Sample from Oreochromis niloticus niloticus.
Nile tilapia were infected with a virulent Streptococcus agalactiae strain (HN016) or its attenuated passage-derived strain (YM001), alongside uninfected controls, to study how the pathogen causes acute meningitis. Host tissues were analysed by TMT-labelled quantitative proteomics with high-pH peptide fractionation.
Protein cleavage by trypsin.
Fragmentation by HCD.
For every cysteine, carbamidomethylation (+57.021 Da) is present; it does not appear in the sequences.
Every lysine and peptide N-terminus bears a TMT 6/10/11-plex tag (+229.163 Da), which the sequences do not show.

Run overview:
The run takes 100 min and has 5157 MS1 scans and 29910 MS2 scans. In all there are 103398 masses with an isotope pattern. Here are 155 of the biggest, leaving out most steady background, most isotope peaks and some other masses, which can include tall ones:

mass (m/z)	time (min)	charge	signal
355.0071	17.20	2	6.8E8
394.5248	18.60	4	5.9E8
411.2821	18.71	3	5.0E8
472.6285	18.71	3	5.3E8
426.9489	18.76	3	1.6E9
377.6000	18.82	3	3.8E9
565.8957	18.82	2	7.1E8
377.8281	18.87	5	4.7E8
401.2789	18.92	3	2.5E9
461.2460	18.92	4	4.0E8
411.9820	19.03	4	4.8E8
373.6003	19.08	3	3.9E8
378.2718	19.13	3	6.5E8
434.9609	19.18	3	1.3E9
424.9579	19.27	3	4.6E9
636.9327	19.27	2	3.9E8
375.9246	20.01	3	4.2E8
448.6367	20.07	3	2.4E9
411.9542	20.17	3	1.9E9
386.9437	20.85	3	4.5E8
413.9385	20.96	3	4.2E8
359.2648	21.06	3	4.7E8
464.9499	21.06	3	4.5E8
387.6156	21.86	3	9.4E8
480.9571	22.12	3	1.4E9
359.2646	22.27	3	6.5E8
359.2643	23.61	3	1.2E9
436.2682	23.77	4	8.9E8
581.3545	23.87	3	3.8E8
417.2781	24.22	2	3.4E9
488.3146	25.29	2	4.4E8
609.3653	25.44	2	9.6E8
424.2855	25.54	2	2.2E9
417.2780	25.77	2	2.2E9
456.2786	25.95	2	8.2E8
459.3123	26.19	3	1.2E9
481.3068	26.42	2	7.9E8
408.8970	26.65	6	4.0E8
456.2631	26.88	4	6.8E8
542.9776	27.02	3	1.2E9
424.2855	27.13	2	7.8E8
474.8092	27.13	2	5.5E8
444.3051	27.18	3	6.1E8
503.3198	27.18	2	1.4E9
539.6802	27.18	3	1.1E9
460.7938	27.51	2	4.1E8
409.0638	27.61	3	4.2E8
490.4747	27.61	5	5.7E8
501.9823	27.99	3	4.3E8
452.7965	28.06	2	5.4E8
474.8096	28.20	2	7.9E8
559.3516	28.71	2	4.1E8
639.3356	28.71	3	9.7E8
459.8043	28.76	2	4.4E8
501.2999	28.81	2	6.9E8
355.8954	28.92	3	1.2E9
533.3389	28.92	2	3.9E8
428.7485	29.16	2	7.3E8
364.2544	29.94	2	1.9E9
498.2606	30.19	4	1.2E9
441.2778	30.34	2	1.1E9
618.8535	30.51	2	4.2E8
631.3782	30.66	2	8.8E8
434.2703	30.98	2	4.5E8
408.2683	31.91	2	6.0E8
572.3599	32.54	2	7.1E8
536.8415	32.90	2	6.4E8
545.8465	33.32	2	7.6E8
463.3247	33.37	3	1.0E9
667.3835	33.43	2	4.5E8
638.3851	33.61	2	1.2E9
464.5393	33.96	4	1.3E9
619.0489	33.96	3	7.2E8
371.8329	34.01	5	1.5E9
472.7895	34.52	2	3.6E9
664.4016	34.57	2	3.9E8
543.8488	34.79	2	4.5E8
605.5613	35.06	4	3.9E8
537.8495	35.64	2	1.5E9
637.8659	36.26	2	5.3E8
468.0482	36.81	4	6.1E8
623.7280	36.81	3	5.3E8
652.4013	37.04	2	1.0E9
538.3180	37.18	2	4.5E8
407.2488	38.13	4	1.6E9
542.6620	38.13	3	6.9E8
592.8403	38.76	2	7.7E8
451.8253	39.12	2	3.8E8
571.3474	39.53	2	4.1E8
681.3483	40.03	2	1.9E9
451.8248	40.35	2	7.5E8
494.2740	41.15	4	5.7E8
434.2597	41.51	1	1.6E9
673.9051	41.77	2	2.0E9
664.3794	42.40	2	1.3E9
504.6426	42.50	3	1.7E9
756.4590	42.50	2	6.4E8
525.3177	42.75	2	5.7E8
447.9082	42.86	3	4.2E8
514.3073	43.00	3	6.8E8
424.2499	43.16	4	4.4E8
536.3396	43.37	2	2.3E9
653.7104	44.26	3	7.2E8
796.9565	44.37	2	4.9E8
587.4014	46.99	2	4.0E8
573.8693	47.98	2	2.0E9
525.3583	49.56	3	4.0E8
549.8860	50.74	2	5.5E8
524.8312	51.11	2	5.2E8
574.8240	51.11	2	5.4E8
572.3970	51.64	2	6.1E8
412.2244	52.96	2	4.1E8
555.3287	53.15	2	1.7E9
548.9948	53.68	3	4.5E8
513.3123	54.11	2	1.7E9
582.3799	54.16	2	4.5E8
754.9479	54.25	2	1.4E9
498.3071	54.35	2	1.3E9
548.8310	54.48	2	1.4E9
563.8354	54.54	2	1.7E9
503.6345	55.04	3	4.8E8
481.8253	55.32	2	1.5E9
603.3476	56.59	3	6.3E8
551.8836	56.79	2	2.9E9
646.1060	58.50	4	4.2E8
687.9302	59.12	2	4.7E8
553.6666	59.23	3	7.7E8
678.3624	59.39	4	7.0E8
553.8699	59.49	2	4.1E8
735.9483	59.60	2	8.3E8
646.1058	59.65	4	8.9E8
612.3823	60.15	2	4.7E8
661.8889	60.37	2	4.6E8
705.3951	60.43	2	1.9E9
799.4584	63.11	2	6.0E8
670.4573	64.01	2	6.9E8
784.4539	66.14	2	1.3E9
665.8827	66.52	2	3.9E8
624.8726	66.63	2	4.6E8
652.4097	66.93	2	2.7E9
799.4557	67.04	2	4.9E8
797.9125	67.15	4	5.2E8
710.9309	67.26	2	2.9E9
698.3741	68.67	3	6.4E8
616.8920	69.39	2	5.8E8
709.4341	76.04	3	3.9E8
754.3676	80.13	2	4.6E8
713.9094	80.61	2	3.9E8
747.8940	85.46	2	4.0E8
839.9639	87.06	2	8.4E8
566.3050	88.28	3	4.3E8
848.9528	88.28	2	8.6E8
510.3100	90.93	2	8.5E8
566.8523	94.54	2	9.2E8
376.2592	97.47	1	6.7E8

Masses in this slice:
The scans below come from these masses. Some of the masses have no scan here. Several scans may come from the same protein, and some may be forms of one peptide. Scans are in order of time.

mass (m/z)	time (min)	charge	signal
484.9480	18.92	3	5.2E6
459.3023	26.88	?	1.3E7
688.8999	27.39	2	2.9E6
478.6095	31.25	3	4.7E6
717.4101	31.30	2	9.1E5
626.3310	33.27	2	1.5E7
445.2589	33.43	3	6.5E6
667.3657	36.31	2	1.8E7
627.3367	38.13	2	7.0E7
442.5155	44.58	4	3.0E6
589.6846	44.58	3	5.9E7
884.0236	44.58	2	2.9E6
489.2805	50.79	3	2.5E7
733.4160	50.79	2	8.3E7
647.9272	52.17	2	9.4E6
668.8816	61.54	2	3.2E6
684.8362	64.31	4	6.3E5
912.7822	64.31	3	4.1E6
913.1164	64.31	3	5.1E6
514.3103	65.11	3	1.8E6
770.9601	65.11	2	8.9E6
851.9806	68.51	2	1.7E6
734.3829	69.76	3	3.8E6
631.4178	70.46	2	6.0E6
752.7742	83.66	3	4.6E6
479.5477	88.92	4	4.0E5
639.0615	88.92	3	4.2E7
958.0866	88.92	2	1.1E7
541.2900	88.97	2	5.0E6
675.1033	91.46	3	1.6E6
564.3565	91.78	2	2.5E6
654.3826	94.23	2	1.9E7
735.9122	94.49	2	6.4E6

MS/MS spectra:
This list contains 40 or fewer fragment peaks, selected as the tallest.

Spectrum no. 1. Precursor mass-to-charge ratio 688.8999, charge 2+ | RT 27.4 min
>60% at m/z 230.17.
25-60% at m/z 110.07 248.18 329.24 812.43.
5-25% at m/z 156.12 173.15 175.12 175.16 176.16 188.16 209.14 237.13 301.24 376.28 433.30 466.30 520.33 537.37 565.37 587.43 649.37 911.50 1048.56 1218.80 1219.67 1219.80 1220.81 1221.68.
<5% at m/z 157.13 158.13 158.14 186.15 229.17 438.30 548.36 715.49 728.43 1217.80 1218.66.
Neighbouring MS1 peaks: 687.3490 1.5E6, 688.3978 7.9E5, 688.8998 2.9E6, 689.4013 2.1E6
Peaks accounted for:
y1 +K 376.28
y2 +G 433.30
y3 +S 520.33
y4 +E 649.37
y5 +Y 812.43
y6 +V 911.50
y7 +H 1048.56
b1 +V 329.24
b2 +H 466.30
b3 +V 565.37
b4 +Y 728.43
a1 301.24
a2 438.30
a3 537.37
internal HV-CO 209.14
internal HV 237.13
imm. H 110.07
whole tag 230.17
Candidate: VHVYESGK
How sure: 99%
Protein: Muscle M-line assembly protein unc-89 (LOC106097754, A0A669C745)

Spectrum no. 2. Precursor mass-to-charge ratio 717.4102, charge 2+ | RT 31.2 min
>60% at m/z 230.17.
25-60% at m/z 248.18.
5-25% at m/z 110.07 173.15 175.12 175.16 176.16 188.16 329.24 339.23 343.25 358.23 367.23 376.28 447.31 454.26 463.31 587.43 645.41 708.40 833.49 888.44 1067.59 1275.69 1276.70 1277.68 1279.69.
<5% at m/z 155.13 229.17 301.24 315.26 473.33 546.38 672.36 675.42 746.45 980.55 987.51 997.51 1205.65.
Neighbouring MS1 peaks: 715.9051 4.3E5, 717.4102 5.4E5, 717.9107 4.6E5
Peaks accounted for:
y1 +K 376.28
y2 +A 447.31
y3 +V 546.38
y4 +E 675.42
y5 +A 746.45
y6 +S 833.49
y7 +F 980.55
y8 +S 1067.59
b1 +H 367.23
b2 +S 454.26
b6 888.44
b7 +V 987.51
a1 339.23
precursor-H2O 2+ 708.40
imm. H 110.07
whole tag 230.17
Candidate: HSFSAEVAK
How sure: 99%
Protein: Protein disulfide-isomerase A4 (PDIA4, I3KAI2)

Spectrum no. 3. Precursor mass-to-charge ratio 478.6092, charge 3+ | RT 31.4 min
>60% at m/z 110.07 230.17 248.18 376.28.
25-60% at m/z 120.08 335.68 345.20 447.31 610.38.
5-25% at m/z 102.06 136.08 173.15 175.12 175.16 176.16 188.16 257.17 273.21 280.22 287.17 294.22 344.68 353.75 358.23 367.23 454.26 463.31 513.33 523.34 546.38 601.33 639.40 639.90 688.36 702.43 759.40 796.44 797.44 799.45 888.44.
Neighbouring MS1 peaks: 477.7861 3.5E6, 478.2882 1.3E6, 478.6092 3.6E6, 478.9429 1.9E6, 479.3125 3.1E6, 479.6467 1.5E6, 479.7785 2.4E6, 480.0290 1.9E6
The same neutral mass as scan 2, at another charge and at about the same time. The peaks in common include scan 2's b1, b2, b6, y1, y2 and y3.
Peaks accounted for:
y1 +K 376.28
y2 +A 447.31
y3 +V 546.38
b1 +H 367.23
b2 +S 454.26
b3 +F 601.33
b4 +S 688.36
b4 2+ 344.68
b5 +A 759.40
b6 +E 888.44
b4-H2O 2+ 335.68
imm. E 102.06
imm. H 110.07
imm. F 120.08
whole tag 230.17
Candidate: HSFSAEVAK
How sure: 99%
Protein: Protein disulfide-isomerase A4 (PDIA4, I3KAI2)

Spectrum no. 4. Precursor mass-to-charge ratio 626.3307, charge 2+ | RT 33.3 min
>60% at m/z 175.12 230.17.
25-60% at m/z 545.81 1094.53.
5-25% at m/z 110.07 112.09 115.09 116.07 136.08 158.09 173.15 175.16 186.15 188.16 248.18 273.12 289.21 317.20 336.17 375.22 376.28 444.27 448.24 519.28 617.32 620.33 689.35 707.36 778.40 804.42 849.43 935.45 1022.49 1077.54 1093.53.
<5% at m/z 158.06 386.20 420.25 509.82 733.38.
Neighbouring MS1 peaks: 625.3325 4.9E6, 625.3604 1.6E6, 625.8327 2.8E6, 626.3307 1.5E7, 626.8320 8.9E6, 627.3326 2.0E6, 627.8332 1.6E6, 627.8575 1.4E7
Peaks accounted for:
y1 +R 175.12
y7 733.38
y8 +A 804.42
y9 +M 935.45
b1 +S 317.20
b2 +M 448.24
b3 +A 519.28
b4 +T 620.33
b5 +S 707.36
b6 +A 778.40
b7 +A 849.43
b9 +LD 1077.54
y1-NH3 158.09
y2-NH3 273.12
y3-NH3 386.20
b5-H2O 689.35
a1 289.21
a2 420.25
precursor-H2O 2+ 617.32
imm. R-NH3 112.09
whole tag 230.17
Candidate: SMATSAALDR
How sure: 99%
Protein: Phosphoglucomutase 5 (PGM5, I3KD25)

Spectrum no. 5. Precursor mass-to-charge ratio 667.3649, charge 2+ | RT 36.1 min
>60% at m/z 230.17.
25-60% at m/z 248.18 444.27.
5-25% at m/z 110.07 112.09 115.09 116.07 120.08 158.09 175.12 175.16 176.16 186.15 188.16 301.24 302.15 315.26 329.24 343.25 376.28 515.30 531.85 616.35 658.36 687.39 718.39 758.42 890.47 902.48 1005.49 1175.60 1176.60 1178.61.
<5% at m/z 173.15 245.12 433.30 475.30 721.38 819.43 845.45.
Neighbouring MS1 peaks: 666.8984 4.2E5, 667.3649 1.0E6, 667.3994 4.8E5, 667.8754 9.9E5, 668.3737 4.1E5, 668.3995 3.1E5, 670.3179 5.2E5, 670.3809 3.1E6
Peaks accounted for:
y1 +R 175.12
y8 718.39
y9 +T 819.43
y10 +A 890.47
y11 +D 1005.49
b1 +V 329.24
b2 +D 444.27
b3 +A 515.30
b4 +T 616.35
b5 +A 687.39
b6 +A 758.42
b7 +S 845.45
b8 +G 902.48
y1-NH3 158.09
y2-NH3 245.12
y3-NH3 302.15
a1 301.24
precursor-H2O 2+ 658.36
imm. R-NH3 112.09
whole tag 230.17
Candidate: VDATAASGLGSR
How sure: 99%
Protein: Protein disulfide-isomerase A4 (PDIA4, I3KAI2)

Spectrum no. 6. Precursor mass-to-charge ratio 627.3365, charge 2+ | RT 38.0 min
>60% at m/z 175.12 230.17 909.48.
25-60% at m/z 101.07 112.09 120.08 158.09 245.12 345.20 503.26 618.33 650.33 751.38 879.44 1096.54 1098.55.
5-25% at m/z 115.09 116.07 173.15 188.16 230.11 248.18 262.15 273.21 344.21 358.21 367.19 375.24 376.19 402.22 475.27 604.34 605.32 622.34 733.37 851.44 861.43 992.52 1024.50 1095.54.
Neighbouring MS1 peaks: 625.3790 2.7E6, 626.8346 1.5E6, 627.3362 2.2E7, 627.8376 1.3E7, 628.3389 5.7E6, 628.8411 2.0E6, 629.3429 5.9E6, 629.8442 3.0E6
Peaks accounted for:
y1 +R 175.12
y2 +S 262.15
y3 +I 375.24
y5 +TQ 604.34
y8 +GTF 909.48
b1 +D 345.20
b2 +G 402.22
b3 +T 503.26
b4 +F 650.33
b5 +T 751.38
b6 +Q 879.44
b7 +I 992.52
y1-NH3 158.09
y2-NH3 245.12
y3-NH3 358.21
b5-H2O 733.37
b6-H2O 861.43
a3 475.27
a4 622.34
a6 851.44
precursor-H2O 2+ 618.33
internal TQ 230.11
imm. Q 101.07
imm. R-NH3 112.09
imm. F 120.08
whole tag 230.17
Candidate: DGTFTQISR
How sure: 99%
Protein: MHC class II alpha subunit (H9B8G6)

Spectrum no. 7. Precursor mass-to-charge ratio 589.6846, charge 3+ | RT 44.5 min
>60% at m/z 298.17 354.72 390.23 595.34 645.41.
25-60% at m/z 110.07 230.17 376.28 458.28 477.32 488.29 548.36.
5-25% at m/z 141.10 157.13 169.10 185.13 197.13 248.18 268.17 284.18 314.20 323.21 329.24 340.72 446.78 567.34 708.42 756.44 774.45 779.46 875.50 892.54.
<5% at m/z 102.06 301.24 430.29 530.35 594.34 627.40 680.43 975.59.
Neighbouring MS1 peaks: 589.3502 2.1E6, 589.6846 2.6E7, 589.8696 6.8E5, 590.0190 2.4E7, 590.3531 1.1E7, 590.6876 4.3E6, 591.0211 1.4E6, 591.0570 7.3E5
Peaks accounted for:
y1 +K 376.28
y2 +T 477.32
y3 +A 548.36
y4 +P 645.41
y4 2+ 323.21
y5 +E 774.45
y6 +T 875.50
b1 +V 329.24
b2 +E 458.28
b3 +H 595.34
b3 2+ 298.17
b4 +L 708.42
b4 2+ 354.72
b5 +A 779.46
b5 2+ 390.23
b6 +L 892.54
b6 2+ 446.78
y3-H2O 530.35
y4-H2O 627.40
y4-H2O 2+ 314.20
y5-H2O 756.44
b7-H2O 975.59
b7-H2O 2+ 488.29
a1 301.24
a2 430.29
a3 567.34
a4 680.43
internal PA-CO 141.10
internal LA-CO 157.13
internal PA 169.10
internal LA 185.13
imm. E 102.06
imm. H 110.07
whole tag 230.17
Candidate: VEHLALTEPATK
How sure: 99%
Protein: MHC class II alpha subunit (H9B8G6)

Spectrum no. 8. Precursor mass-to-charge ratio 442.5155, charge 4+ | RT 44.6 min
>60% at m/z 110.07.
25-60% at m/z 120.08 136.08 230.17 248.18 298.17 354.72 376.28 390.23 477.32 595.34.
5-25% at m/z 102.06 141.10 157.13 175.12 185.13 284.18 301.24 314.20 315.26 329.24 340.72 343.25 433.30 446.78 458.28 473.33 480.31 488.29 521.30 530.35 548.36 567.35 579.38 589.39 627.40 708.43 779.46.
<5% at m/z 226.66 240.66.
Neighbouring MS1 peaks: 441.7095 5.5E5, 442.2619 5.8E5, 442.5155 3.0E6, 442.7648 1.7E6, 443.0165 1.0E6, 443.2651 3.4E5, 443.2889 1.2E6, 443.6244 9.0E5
Same neutral mass as scan 7, at another charge and at about the same time. Shared peaks include scan 7's b4, b4 2+, b5, b5 2+, b6 2+, y1, y2 and y3.
Peaks accounted for:
y1 +K 376.28
y2 +T 477.32
y3 +A 548.36
b1 +V 329.24
b2 +E 458.28
b3 +H 595.34
b3 2+ 298.17
b4 +L 708.43
b4 2+ 354.72
b5 +A 779.46
b5 2+ 390.23
b6 2+ +L 446.78
y3-H2O 530.35
y4-H2O 627.40
y4-H2O 2+ 314.20
b7-H2O 2+ 488.29
a1 301.24
a3 567.35
internal LA-CO 157.13
internal LA 185.13
imm. E 102.06
imm. H 110.07
whole tag 230.17
Candidate: VEHLALTEPATK
How sure: 99%
Protein: MHC class II alpha subunit (H9B8G6)

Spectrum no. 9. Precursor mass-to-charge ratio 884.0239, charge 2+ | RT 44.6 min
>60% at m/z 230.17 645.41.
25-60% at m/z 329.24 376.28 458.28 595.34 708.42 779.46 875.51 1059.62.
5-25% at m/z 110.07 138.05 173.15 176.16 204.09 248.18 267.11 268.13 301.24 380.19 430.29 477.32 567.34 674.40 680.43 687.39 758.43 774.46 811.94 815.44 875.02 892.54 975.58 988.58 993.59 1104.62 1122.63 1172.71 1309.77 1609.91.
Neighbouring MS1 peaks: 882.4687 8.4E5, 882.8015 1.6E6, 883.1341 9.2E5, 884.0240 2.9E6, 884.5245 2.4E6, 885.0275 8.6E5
The same neutral mass as scan 8, in a different charge state and at about the same time. Shared peaks include scan 8's b1, b2, b3, b4, b5, y1 and y2.
Peaks accounted for:
y1 +K 376.28
y2 +T 477.32
y4 +PA 645.41
y5 +E 774.46
y6 +T 875.51
y7 +L 988.58
y8 +A 1059.62
y9 +L 1172.71
y10 +H 1309.77
b1 +V 329.24
b2 +E 458.28
b3 +H 595.34
b4 +L 708.42
b5 +A 779.46
b6 +L 892.54
b7 +T 993.59
b8 +E 1122.63
b7-H2O 975.58
b8-H2O 1104.62
b11-H2O 2+ 687.39
a1 301.24
a2 430.29
a3 567.34
a4 680.43
precursor-H2O 2+ 875.02
internal EH 267.11
internal EHL 380.19
imm. H 110.07
whole tag 230.17
Candidate: VEHLALTEPATK
How sure: 99%
Protein: MHC class II alpha subunit (H9B8G6)

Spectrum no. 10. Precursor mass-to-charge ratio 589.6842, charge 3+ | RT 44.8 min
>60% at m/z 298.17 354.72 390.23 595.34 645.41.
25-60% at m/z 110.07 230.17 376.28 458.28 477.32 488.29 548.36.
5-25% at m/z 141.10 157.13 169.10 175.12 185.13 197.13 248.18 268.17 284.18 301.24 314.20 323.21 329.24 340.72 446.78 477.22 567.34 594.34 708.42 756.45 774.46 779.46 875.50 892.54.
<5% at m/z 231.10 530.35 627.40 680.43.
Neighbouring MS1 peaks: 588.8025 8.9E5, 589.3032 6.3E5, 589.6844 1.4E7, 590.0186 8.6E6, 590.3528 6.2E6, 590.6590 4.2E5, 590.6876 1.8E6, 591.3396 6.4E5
Same precursor as scan 7 and at about the same time. The peaks in common include scan 7's b6 2+, y1, y2, y3, y4, y4 2+, y5 and y6.
Peaks accounted for:
y1 +K 376.28
y2 +T 477.32
y3 +A 548.36
y4 +P 645.41
y4 2+ 323.21
y5 +E 774.46
y6 +T 875.50
b1 +V 329.24
b2 +E 458.28
b3 +H 595.34
b3 2+ 298.17
b4 +L 708.42
b4 2+ 354.72
b5 +A 779.46
b5 2+ 390.23
b6 +L 892.54
b6 2+ 446.78
y3-H2O 530.35
y4-H2O 627.40
y4-H2O 2+ 314.20
y5-H2O 756.45
b7-H2O 2+ 488.29
a1 301.24
a3 567.34
a4 680.43
internal PA-CO 141.10
internal LA-CO 157.13
internal PA 169.10
internal LA 185.13
internal TE 231.10
imm. H 110.07
whole tag 230.17
Candidate: VEHLALTEPATK
How sure: 99%
Protein: MHC class II alpha subunit (H9B8G6)

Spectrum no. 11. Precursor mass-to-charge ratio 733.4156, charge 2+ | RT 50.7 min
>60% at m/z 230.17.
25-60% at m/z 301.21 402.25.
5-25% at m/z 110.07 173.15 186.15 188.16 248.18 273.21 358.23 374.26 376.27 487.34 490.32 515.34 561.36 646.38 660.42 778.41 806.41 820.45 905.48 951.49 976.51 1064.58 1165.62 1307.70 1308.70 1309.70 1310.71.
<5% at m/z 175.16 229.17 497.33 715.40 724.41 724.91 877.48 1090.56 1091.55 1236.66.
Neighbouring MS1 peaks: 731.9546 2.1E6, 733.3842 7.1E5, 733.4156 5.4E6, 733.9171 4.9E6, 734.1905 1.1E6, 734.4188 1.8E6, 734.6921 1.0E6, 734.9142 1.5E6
Peaks accounted for:
y1 +K 376.27
y2 +N 490.32
y3 +A 561.36
y4 +V 660.42
y5 +C 820.45
y6 +M 951.49
y7 +L 1064.58
y8 +T 1165.62
b1 +A 301.21
b2 +T 402.25
b3 +L 515.34
b4 +M 646.38
b5 +C 806.41
b6 +V 905.48
b7 +A 976.51
b8 +N 1090.56
b3-H2O 497.33
a1 273.21
a2 374.26
a3 487.34
a5 778.41
a6 877.48
precursor-H2O 2+ 724.41
precursor-NH3 2+ 724.91
whole tag 230.17
Candidate: ATLMCVANK
How sure: 99%
Protein: Ig-like domain-containing protein (A0A669DPZ3)

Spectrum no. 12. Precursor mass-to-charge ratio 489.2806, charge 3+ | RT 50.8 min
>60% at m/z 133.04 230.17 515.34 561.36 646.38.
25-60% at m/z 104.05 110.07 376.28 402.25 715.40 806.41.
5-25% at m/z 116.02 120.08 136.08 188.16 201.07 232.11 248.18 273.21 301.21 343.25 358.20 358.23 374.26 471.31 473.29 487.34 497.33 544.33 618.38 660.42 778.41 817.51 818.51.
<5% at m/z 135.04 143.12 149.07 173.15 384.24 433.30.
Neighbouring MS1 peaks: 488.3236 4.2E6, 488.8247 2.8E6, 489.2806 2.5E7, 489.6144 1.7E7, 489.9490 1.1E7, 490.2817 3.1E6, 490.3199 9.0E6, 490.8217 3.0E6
Same neutral mass as scan 11, at another charge and at about the same time. Shared peaks include that scan's b1, b2, b3, b4, b5, y1, y3 and y4.
Peaks accounted for:
y1 +K 376.28
y3 +AN 561.36
y4 +V 660.42
b1 +A 301.21
b2 +T 402.25
b3 +L 515.34
b4 +M 646.38
b5 +C 806.41
y2-NH3 473.29
y3-NH3 544.33
b2-H2O 384.24
b3-H2O 497.33
a1 273.21
a2 374.26
a3 487.34
a4 618.38
a5 778.41
imm. M 104.05
imm. C(cam) 133.04
whole tag 230.17
Candidate: ATLMCVANK
How sure: 99%
Protein: Ig-like domain-containing protein (A0A669DPZ3)

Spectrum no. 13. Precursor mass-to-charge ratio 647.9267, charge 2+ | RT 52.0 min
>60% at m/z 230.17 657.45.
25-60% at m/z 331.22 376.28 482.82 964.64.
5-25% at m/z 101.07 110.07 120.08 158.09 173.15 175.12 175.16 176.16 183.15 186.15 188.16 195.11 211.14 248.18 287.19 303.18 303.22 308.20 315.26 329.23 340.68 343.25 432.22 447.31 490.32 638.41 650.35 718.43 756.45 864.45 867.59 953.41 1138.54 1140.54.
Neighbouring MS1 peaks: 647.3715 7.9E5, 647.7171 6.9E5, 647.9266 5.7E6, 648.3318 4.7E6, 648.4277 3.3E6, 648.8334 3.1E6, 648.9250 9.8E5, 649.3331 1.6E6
Peaks accounted for:
y1 +K 376.28
y2 +A 447.31
y4 +PL 657.45
y4 2+ 329.23
y6 +PI 867.59
y7 +P 964.64
y7 2+ 482.82
b1 +T 331.22
b4 +PPI 638.41
a1 303.22
internal PI-CO 183.15
internal PP 195.11
internal PI 211.14
internal PPI 308.20
whole tag 230.17
Candidate: TPPIPLAK
How sure: 95%
Protein: Protein disulfide-isomerase A4 (PDIA4, I3KAI2)
Likely interfering peptide: LFCVDEQR (2+), giving y1 175.12, y2 303.18, y3 432.22, b2 490.32, b3 650.35, b5 864.45, y7 953.41

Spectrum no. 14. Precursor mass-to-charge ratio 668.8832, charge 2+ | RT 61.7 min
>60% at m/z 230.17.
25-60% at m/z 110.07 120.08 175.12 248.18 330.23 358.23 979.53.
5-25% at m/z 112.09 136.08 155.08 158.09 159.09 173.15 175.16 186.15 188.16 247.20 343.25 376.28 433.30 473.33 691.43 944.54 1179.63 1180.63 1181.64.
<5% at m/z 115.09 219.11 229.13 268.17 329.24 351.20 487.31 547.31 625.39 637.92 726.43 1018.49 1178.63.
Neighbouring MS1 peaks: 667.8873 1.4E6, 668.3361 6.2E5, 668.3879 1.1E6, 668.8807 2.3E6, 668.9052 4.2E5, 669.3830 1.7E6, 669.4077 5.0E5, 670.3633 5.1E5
Peaks accounted for:
y1 +R 175.12
y9 979.53
b1 +Q 358.23
b4 +PGI 625.39
b5 +T 726.43
b7 +FA 944.54
y1-NH3 158.09
y2-NH3 229.13
a1 330.23
internal PGI 268.17
imm. R-NH3 112.09
imm. F 120.08
whole tag 230.17
Candidate: QPGITFAFAR
How sure: 99%
Protein: Cathepsin D (napsa, I3JPE6)

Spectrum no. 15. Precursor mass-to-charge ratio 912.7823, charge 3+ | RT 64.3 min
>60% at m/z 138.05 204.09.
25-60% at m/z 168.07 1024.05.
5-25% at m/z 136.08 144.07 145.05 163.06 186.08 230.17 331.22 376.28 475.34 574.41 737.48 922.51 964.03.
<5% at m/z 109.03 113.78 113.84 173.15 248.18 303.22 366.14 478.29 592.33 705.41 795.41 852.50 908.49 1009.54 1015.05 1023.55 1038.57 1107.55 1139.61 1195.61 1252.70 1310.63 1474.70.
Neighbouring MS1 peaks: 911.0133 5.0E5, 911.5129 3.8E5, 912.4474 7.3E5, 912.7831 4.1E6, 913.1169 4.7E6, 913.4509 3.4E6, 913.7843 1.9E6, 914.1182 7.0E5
Peaks accounted for:
y1 +K 376.28
y2 +V 475.34
y3 +V 574.41
y4 +Y 737.48
y5 +D 852.50
y7 +GE 1038.57
y8 +T 1139.61
y9 +L 1252.70
b1 +T 331.22
b2 +F 478.29
b3 +N 592.33
b4 +L 705.41
b8 1107.55
a1 303.22
ox HexNAc fragment 138.05
ox HexNAc fragment 144.07
ox HexNAc-2H2O 168.07
ox HexNAc-H2O 186.08
ox HexNAc 204.09
ox HexHexNAc 366.14
Y0 2+ 922.51
Y1 2+ 1024.05
imm. Y 136.08
whole tag 230.17
Candidate: TFN[Glycan:HexNAc2Hex3]LTGEDYVVK
How sure: 90%
Protein: Cathepsin D (napsa, I3JPE6)

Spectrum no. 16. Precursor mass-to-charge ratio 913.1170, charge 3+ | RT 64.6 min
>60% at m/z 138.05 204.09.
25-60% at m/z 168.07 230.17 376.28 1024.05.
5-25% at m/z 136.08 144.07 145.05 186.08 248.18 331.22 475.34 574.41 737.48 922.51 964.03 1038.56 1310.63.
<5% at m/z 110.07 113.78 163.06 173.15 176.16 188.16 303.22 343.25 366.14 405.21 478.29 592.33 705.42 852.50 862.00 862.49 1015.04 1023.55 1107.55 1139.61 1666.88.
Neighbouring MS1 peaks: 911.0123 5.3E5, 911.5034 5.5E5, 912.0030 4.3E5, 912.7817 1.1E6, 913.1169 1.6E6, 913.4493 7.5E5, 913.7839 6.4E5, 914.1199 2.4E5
Peaks accounted for:
y1 +K 376.28
y2 +V 475.34
y3 +V 574.41
y4 +Y 737.48
y5 +D 852.50
y7 +GE 1038.56
y8 +T 1139.61
b1 +T 331.22
b2 +F 478.29
b3 +N 592.33
b4 +L 705.42
b8 1107.55
a1 303.22
ox HexNAc fragment 138.05
ox HexNAc fragment 144.07
ox HexNAc-2H2O 168.07
ox HexNAc-H2O 186.08
ox HexNAc 204.09
ox HexHexNAc 366.14
Y0 2+ 922.51
Y1 2+ 1024.05
imm. Y 136.08
whole tag 230.17
Candidate: TFN[Glycan:HexNAc2Hex3]LTGEDYVVK selected as M+1
How sure: 90%
Protein: Cathepsin D (napsa, I3JPE6)

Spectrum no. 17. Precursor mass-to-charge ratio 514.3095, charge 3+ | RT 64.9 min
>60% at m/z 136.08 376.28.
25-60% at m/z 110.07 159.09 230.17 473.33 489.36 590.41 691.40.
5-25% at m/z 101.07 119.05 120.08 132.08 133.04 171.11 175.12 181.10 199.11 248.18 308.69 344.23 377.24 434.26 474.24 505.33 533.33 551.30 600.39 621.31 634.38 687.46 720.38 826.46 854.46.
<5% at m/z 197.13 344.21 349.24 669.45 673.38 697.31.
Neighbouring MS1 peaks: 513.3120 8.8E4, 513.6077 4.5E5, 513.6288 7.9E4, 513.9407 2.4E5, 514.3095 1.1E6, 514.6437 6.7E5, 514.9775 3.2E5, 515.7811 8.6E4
Peaks accounted for:
y1 +K 376.28
y2 +L 489.36
y3 +T 590.41
y4 +P 687.46
y4 2+ 344.23
b1 +F 377.24
b2 +G 434.26
b3 +V 533.33
b4 +T 634.38
b5 +G 691.40
b6 +Y 854.46
y4-H2O 669.45
b5-H2O 673.38
a1 349.24
a3 505.33
a6 826.46
internal PT-CO 171.11
internal PT-H2O 181.10
internal PT 199.11
imm. F 120.08
imm. Y 136.08
whole tag 230.17
Candidate: FGVTGYPTLK
How sure: 99%
Protein: Protein disulfide-isomerase A4 (PDIA4, I3KAI2)

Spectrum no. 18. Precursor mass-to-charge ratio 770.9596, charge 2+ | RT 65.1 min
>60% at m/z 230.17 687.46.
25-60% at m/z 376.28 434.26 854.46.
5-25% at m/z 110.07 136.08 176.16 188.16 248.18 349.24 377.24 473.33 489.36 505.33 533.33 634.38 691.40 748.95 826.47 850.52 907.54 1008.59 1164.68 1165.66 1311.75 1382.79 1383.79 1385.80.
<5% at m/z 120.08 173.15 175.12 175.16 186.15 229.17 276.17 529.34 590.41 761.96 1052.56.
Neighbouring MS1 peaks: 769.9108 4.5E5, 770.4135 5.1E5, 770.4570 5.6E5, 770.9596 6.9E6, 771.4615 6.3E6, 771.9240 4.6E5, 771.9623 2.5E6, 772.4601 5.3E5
Same neutral mass as scan 17, at another charge and at about the same time. Shared peaks include that scan's b3, b4, b5, b6, y1, y2, y3 and y4.
Peaks accounted for:
y1 +K 376.28
y2 +L 489.36
y3 +T 590.41
y4 +P 687.46
y5 +Y 850.52
y6 +G 907.54
y7 +T 1008.59
y9 +GV 1164.68
b1 +F 377.24
b2 +G 434.26
b3 +V 533.33
b4 +T 634.38
b5 +G 691.40
b6 +Y 854.46
b8 +PT 1052.56
a1 349.24
a3 505.33
a6 826.47
precursor-H2O 2+ 761.96
imm. F 120.08
imm. Y 136.08
whole tag 230.17
Candidate: FGVTGYPTLK
How sure: 99%
Protein: Protein disulfide-isomerase A4 (PDIA4, I3KAI2)

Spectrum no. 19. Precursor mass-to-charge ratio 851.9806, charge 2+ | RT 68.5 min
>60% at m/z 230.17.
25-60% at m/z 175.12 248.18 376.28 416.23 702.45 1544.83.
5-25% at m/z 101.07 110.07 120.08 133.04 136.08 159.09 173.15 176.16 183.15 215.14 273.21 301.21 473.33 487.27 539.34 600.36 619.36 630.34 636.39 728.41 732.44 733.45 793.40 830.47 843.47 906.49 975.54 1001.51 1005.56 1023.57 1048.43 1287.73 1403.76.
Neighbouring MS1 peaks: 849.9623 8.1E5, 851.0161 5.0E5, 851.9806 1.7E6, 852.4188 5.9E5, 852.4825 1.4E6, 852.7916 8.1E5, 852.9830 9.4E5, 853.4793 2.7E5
Peaks accounted for:
y1 +R 175.12
y6 702.45
y9 +TGD 975.54
y12 +ALQ 1287.73
b1 +A 301.21
b2 +D 416.23
b3 +A 487.27
b4 +L 600.36
b5 +Q 728.41
b8 +TGD 1001.51
a1 273.21
precursor-NH3 2+ 843.47
imm. Q 101.07
whole tag 230.17
Candidate: ADALQTGDLSLTLR
How sure: 99%
Protein: Muscle M-line assembly protein unc-89 (LOC106097754, A0A669C745)

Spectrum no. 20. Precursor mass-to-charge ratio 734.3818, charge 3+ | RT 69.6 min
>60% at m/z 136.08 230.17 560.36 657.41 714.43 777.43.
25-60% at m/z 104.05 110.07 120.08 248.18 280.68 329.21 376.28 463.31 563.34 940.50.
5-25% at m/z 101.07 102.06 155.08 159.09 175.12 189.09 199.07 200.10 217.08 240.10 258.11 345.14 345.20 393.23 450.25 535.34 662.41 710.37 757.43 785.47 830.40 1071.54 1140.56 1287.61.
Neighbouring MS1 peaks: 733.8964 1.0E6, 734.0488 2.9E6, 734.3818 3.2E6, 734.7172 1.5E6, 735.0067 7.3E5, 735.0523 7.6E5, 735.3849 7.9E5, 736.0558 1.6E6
Peaks accounted for:
y1 +K 376.28
y2 +S 463.31
y3 +P 560.36
y3 2+ 280.68
y4 +P 657.41
y4 2+ 329.21
y5 +G 714.43
y6 +A 785.47
b1 +Y 393.23
b2 +G 450.25
b3 +I 563.34
b4 +V 662.41
b5 +D 777.43
b6 +Y 940.50
b7 +M 1071.54
b9 +SE 1287.61
b8-H2O 1140.56
a3 535.34
internal GP 155.08
internal SE-CO 189.09
internal SE-H2O 199.07
internal QA 200.10
internal SE 217.08
internal EQ-H2O 240.10
internal EQ 258.11
internal SEQ 345.14
imm. Q 101.07
imm. E 102.06
imm. M 104.05
imm. Y 136.08
whole tag 230.17
Candidate: YGIVDYMSEQAGPPSK selected as M+1
How sure: 98%
Protein: Protein disulfide-isomerase A4 (PDIA4, I3KAI2)

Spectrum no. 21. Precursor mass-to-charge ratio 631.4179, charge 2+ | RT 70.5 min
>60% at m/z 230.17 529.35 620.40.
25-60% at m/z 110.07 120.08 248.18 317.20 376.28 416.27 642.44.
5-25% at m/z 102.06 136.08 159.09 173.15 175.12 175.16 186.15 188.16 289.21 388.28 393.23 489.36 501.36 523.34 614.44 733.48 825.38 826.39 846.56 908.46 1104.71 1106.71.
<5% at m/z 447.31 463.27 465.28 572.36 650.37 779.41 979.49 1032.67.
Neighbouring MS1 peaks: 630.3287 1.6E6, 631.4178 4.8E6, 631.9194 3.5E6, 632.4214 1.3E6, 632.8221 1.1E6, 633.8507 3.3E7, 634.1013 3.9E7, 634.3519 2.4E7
Peaks accounted for:
y1 +K 376.28
y2 +F 523.34
y3 +P 620.40
y4 +L 733.48
y5 +L 846.56
b1 +S 317.20
b2 +V 416.27
b3 +L 529.35
b4 +L 642.44
a1 289.21
a2 388.28
a3 501.36
a4 614.44
imm. F 120.08
whole tag 230.17
Candidate: SVLLPFK
How sure: 99%
Protein: Muscle M-line assembly protein unc-89 (LOC106097754, A0A669C745)

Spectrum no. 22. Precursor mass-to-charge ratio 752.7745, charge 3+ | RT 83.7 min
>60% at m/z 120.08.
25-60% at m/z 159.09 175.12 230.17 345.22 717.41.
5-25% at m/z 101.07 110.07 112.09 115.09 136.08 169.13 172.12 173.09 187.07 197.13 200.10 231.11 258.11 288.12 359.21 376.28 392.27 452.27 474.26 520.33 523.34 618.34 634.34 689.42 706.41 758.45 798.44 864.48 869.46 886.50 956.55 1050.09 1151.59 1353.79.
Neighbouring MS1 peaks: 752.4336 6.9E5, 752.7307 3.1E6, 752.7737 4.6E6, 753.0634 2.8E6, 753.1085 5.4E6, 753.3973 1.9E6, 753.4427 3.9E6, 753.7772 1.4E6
Peaks accounted for:
y1 +R 175.12
y3 +VA 345.22
y8 798.44
y13 1353.79
b1 +E 359.21
b4 +AGF 634.34
b6 2+ +LR 452.27
b12 2+ 758.45
b16 2+ 956.55
b6-NH3 886.50
imm. R-NH3 112.09
imm. F 120.08
whole tag 230.17
Candidate: EAGFLRPVVIFGPIADVAR
How sure: 90%
Protein: Zona occludens protein 1 (TJP1, A0A669DP98)

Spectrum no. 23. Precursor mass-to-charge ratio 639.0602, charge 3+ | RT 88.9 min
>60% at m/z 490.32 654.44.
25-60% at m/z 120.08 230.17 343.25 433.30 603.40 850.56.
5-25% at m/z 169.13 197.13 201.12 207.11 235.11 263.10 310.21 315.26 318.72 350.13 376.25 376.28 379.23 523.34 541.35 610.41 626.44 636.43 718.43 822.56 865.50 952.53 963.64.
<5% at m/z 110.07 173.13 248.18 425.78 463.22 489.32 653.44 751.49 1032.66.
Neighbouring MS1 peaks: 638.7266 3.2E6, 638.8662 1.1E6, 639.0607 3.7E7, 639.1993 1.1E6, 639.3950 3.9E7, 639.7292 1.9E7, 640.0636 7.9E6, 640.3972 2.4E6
Peaks accounted for:
y1 +K 376.28
y2 +G 433.30
y3 +G 490.32
y4 +I 603.40
y5 +D 718.43
y6 +F 865.50
y7 +S 952.53
b1 +I 343.25
b3 +PT 541.35
b4 +L 654.44
b5 +P 751.49
b6 +V 850.56
b7 +I 963.64
b3-H2O 523.34
b4-H2O 636.43
b8-H2O 1032.66
a1 315.26
a4 626.44
a6 822.56
internal PV-CO 169.13
internal IS-CO 173.13
internal PV 197.13
internal IS 201.12
internal SF-CO 207.11
internal SF 235.11
internal FD 263.10
internal LPV 310.21
internal SFD 350.13
internal ISFD 463.22
imm. F 120.08
whole tag 230.17
Candidate: IPTLPVISFDIGGK
How sure: 99%
Protein: Cathepsin D (napsa, I3JPE6)

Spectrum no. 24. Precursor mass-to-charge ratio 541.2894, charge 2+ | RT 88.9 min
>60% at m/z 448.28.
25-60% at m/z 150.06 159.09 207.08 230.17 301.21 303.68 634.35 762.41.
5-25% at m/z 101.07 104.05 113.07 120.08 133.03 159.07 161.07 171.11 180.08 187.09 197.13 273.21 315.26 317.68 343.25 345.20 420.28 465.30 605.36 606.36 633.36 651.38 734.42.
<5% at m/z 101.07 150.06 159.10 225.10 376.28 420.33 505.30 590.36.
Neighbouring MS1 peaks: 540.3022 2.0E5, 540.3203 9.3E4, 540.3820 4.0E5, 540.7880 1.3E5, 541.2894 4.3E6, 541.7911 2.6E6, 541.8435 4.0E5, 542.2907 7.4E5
Peaks accounted for:
y1 +M 150.06
y2 +G 207.08
b1 +A 301.21
b2 +F 448.28
b3 +W 634.35
b4 +Q 762.41
a1 273.21
a2 420.28
a3 606.36
a4 734.42
internal IG 171.11
imm. Q 101.07
imm. M 104.05
imm. F 120.08
imm. W 159.09
whole tag 230.17
Candidate: AFWQIGM
How sure: 99%
Protein: Cathepsin D (napsa, I3JPE6)

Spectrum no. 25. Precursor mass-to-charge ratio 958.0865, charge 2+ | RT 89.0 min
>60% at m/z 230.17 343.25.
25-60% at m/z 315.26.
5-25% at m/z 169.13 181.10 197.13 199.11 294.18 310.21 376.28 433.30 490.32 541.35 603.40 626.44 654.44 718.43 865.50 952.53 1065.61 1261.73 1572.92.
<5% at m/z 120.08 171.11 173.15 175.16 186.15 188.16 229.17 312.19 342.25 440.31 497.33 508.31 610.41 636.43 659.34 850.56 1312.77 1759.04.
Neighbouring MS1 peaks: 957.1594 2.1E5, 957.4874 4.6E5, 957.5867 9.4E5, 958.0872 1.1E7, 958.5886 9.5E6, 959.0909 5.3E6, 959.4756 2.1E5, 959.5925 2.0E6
Same neutral mass as scan 23, at another charge and at about the same time. Shared peaks include scan 23's b6, y1, y2, y3, y4, y5, y6 and y7.
Peaks accounted for:
y1 +K 376.28
y2 +G 433.30
y3 +G 490.32
y4 +I 603.40
y5 +D 718.43
y6 +F 865.50
y7 +S 952.53
y8 +I 1065.61
y10 +PV 1261.73
y13 +PTL 1572.92
b1 +I 343.25
b2 +P 440.31
b3 +T 541.35
b4 +L 654.44
b6 +PV 850.56
b10 1312.77
b4-H2O 636.43
a1 315.26
a4 626.44
internal PV-CO 169.13
internal IG 171.11
internal PT-H2O 181.10
internal PV 197.13
internal PT 199.11
internal PTL-H2O 294.18
internal LPV 310.21
internal PTL 312.19
internal PTLPV 508.31
internal PVISFD 659.34
imm. F 120.08
whole tag 230.17
Candidate: IPTLPVISFDIGGK
How sure: 99%
Protein: Cathepsin D (napsa, I3JPE6)

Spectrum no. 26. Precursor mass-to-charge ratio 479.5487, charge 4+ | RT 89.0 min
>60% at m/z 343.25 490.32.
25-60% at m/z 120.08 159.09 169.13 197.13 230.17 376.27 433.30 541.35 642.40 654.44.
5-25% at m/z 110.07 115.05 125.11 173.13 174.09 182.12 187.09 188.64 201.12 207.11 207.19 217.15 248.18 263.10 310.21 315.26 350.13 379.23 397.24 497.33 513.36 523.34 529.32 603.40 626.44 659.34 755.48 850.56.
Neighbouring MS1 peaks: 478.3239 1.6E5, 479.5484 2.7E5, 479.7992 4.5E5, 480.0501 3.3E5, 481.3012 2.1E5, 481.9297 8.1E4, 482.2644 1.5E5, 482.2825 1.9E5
Same neutral mass as scan 23, in a different charge state and at about the same time. The peaks in common include that scan's b1, b3, b4, b6, y1, y2, y3 and y4.
Peaks accounted for:
y1 +K 376.27
y1 2+ 188.64
y2 +G 433.30
y2 2+ 217.15
y3 +G 490.32
y4 +I 603.40
b1 +I 343.25
b3 +PT 541.35
b4 +L 654.44
b6 +PV 850.56
b3-H2O 523.34
a1 315.26
a3 513.36
a4 626.44
internal GG 115.05
internal PV-CO 169.13
internal IS-CO 173.13
internal PV 197.13
internal IS 201.12
internal FD 263.10
internal LPV 310.21
internal SFD 350.13
internal PVIS 397.24
internal PVISFD 659.34
imm. F 120.08
whole tag 230.17
Candidate: IPTLPVISFDIGGK
How sure: 99%
Protein: Cathepsin D (napsa, I3JPE6)

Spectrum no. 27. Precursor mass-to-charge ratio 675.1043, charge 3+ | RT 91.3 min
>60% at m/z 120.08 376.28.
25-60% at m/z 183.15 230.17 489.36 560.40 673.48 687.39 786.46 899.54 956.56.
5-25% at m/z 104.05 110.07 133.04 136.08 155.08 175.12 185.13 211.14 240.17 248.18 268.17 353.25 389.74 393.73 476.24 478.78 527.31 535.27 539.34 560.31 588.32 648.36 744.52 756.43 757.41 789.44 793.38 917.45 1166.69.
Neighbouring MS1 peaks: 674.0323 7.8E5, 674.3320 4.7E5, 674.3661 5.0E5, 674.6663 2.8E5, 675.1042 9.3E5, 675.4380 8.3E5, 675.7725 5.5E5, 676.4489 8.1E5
Peaks accounted for:
y1 +K 376.28
y2 +L 489.36
y3 +A 560.40
y4 +I 673.48
y5 +A 744.52
b3 +ETQ 588.32
b4 +V 687.39
b5 +V 786.46
b6 +L 899.54
b7 +G 956.56
b9 +PL 1166.69
internal GP 155.08
internal PL-CO 183.15
internal IA 185.13
internal PL 211.14
internal LGP 268.17
whole tag 230.17
Candidate: ETQVVLGPLIAIALK
How sure: 99%
Protein: Phosphoglucomutase 5 (PGM5, I3KD25)

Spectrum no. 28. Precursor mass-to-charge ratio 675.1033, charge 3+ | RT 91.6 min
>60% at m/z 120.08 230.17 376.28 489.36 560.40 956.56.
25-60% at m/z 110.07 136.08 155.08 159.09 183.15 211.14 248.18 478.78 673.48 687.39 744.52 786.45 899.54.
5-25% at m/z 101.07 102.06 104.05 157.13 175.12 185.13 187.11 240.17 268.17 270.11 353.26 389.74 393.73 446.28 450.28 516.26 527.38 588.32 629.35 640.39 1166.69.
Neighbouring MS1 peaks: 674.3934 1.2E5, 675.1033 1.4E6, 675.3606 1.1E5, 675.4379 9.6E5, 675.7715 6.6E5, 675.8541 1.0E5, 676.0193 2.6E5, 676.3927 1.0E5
The same precursor as scan 27 and at about the same time. Recurring here: scan 27's b6, b7, b9, y1, y2, y3, y4 and y5.
Peaks accounted for:
y1 +K 376.28
y2 +L 489.36
y3 +A 560.40
y4 +I 673.48
y5 +A 744.52
b3 +ETQ 588.32
b4 +V 687.39
b5 +V 786.45
b6 +L 899.54
b7 +G 956.56
b9 +PL 1166.69
internal GP 155.08
internal IA-CO 157.13
internal PL-CO 183.15
internal IA 185.13
internal PL 211.14
internal LGP 268.17
imm. Q 101.07
imm. E 102.06
whole tag 230.17
Candidate: ETQVVLGPLIAIALK
How sure: 99%
Protein: Phosphoglucomutase 5 (PGM5, I3KD25)

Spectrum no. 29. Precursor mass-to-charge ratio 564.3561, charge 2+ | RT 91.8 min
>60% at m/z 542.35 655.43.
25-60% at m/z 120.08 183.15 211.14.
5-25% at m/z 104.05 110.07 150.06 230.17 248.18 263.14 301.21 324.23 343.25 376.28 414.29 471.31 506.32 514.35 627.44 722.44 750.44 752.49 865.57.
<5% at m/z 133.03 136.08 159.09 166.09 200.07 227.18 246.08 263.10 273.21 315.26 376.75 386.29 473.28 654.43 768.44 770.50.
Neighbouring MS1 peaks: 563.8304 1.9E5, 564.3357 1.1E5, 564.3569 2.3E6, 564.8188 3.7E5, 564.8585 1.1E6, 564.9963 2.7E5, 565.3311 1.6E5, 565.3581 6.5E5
Peaks accounted for:
y1 +M 150.06
y2 +L 263.14
y4 +PL 473.28
b1 +A 301.21
b2 +I 414.29
b3 +G 471.31
b4 +A 542.35
b5 +I 655.43
b6 +P 752.49
b7 +L 865.57
a1 273.21
a2 386.29
a4 514.35
a5 627.44
internal IP-CO 183.15
internal IP 211.14
internal LL 227.18
internal IPL 324.23
imm. M 104.05
whole tag 230.17
Candidate: AIGAIPLLM
How sure: 99%
Protein: Cathepsin D (napsa, I3JPE6)

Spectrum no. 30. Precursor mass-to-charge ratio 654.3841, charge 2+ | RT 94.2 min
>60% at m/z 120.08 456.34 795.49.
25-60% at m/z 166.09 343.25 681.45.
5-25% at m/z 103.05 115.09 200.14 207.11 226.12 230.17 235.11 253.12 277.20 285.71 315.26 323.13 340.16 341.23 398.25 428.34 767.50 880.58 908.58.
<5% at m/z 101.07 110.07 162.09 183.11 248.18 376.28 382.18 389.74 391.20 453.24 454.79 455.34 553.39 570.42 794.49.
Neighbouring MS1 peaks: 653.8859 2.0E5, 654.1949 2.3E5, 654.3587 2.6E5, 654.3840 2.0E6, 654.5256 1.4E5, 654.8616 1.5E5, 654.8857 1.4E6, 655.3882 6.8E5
Peaks accounted for:
y1 +F 166.09
y2 +S 253.12
b1 +L 343.25
b2 +L 456.34
b3 +P 553.39
b4 +Q 681.45
b5 +N 795.49
b6 +I 908.58
y2-H2O 235.11
y3-H2O 382.18
a1 315.26
a2 428.34
a5 767.50
a6 880.58
internal PQ 226.12
internal PQN 340.16
internal LPQN 453.24
imm. Q 101.07
imm. F 120.08
whole tag 230.17
Candidate: LLPQNIFSF
How sure: 99%
Protein: Cathepsin D (napsa, I3JPE6)

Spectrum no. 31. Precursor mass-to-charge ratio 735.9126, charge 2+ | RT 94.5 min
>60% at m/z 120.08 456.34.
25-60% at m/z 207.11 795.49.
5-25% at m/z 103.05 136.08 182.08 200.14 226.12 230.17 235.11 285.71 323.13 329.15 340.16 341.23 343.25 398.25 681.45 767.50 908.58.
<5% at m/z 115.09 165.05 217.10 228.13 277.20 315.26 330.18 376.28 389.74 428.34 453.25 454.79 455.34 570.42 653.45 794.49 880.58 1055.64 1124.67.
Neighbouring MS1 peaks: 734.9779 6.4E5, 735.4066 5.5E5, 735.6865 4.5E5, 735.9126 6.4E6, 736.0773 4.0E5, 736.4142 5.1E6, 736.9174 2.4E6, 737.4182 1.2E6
Against scan 30, the neutral mass is about 163.06 Da heavier. The peaks in common include that scan's b1, b2, b4, b5 and b6. Moved by the same mass: that scan's y1 to 329.15 (y2 here).
Peaks accounted for:
y1 +Y 182.08
y2 +F 329.15
b1 +L 343.25
b2 +L 456.34
b4 +PQ 681.45
b5 +N 795.49
b6 +I 908.58
b7 +F 1055.64
b8-H2O 1124.67
a1 315.26
a2 428.34
a4 653.45
a5 767.50
a6 880.58
internal NI-CO 200.14
internal FS-CO 207.11
internal FS-H2O 217.10
internal PQ 226.12
internal NI 228.13
internal FS 235.11
internal PQN 340.16
internal LPQN 453.25
imm. F 120.08
imm. Y 136.08
whole tag 230.17
Candidate: LLPQNIFSFY
How sure: 99%
Protein: Cathepsin D (napsa, I3JPE6)

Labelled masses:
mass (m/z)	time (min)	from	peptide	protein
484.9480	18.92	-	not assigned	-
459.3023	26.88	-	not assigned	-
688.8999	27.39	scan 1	VHVYESGK	Muscle M-line assembly protein unc-89 (A0A669C745)
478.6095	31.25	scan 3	HSFSAEVAK	PDIA4
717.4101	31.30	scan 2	HSFSAEVAK	PDIA4
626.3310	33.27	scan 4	SMATSAALDR	PGM5
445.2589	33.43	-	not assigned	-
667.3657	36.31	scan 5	VDATAASGLGSR	PDIA4
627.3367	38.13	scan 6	DGTFTQISR	MHC class II alpha subunit (H9B8G6)
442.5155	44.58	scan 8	VEHLALTEPATK	MHC class II alpha subunit (H9B8G6)
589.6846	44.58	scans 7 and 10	VEHLALTEPATK	MHC class II alpha subunit (H9B8G6)
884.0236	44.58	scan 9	VEHLALTEPATK	MHC class II alpha subunit (H9B8G6)
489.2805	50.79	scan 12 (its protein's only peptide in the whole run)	ATLMCVANK	Ig-like domain-containing protein (A0A669DPZ3) (rests on one peptide)
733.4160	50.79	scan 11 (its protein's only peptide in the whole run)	ATLMCVANK	Ig-like domain-containing protein (A0A669DPZ3) (rests on one peptide)
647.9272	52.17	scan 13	TPPIPLAK	PDIA4
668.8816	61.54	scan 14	QPGITFAFAR	napsa
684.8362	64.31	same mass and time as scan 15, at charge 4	TFN[Glycan:HexNAc2Hex3]LTGEDYVVK	napsa
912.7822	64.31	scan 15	TFN[Glycan:HexNAc2Hex3]LTGEDYVVK	napsa
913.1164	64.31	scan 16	TFN[Glycan:HexNAc2Hex3]LTGEDYVVK selected as M+1	napsa
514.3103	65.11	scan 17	FGVTGYPTLK	PDIA4
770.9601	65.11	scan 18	FGVTGYPTLK	PDIA4
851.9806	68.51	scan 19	ADALQTGDLSLTLR	Muscle M-line assembly protein unc-89 (A0A669C745)
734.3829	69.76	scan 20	YGIVDYMSEQAGPPSK selected as M+1	PDIA4
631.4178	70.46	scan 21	SVLLPFK	Muscle M-line assembly protein unc-89 (A0A669C745)
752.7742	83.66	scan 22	EAGFLRPVVIFGPIADVAR	TJP1
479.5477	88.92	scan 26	IPTLPVISFDIGGK	napsa
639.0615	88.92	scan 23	IPTLPVISFDIGGK	napsa
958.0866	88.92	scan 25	IPTLPVISFDIGGK	napsa
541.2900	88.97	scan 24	AFWQIGM	napsa
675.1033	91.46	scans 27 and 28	ETQVVLGPLIAIALK	PGM5
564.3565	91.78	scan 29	AIGAIPLLM	napsa
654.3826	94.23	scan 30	LLPQNIFSF	napsa
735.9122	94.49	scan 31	LLPQNIFSFY	napsa

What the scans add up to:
- Scans 1, 19 and 21: 3 peptides of Muscle M-line assembly protein unc-89 (LOC106097754, A0A669C745). These scans cover residues 80-93, 178-184 and 438-445 of its 890 residues.
- Scans 2, 3, 5, 13, 17, 18 and 20: 5 peptides of Protein disulfide-isomerase A4 (PDIA4, I3KAI2). These scans cover residues 114-125, 221-228, 241-250, 267-282 and 332-340 of its 639 residues.
- Scans 4, 27 and 28: 2 peptides of Phosphoglucomutase 5 (PGM5, I3KD25). These scans cover residues 335-344 and 533-547 of its 580 residues.
- Scans 6, 7, 8, 9 and 10: 2 peptides of MHC class II alpha subunit (H9B8G6). These scans cover residues 158-166 and 181-192 of its 237 residues.
- Scans 14, 15, 16, 23, 24, 25, 26, 29, 30 and 31: 7 peptides of Cathepsin D (napsa, I3JPE6). These scans cover residues 172-181, 210-219, 255-261, 301-309 and 319-344 of its 397 residues.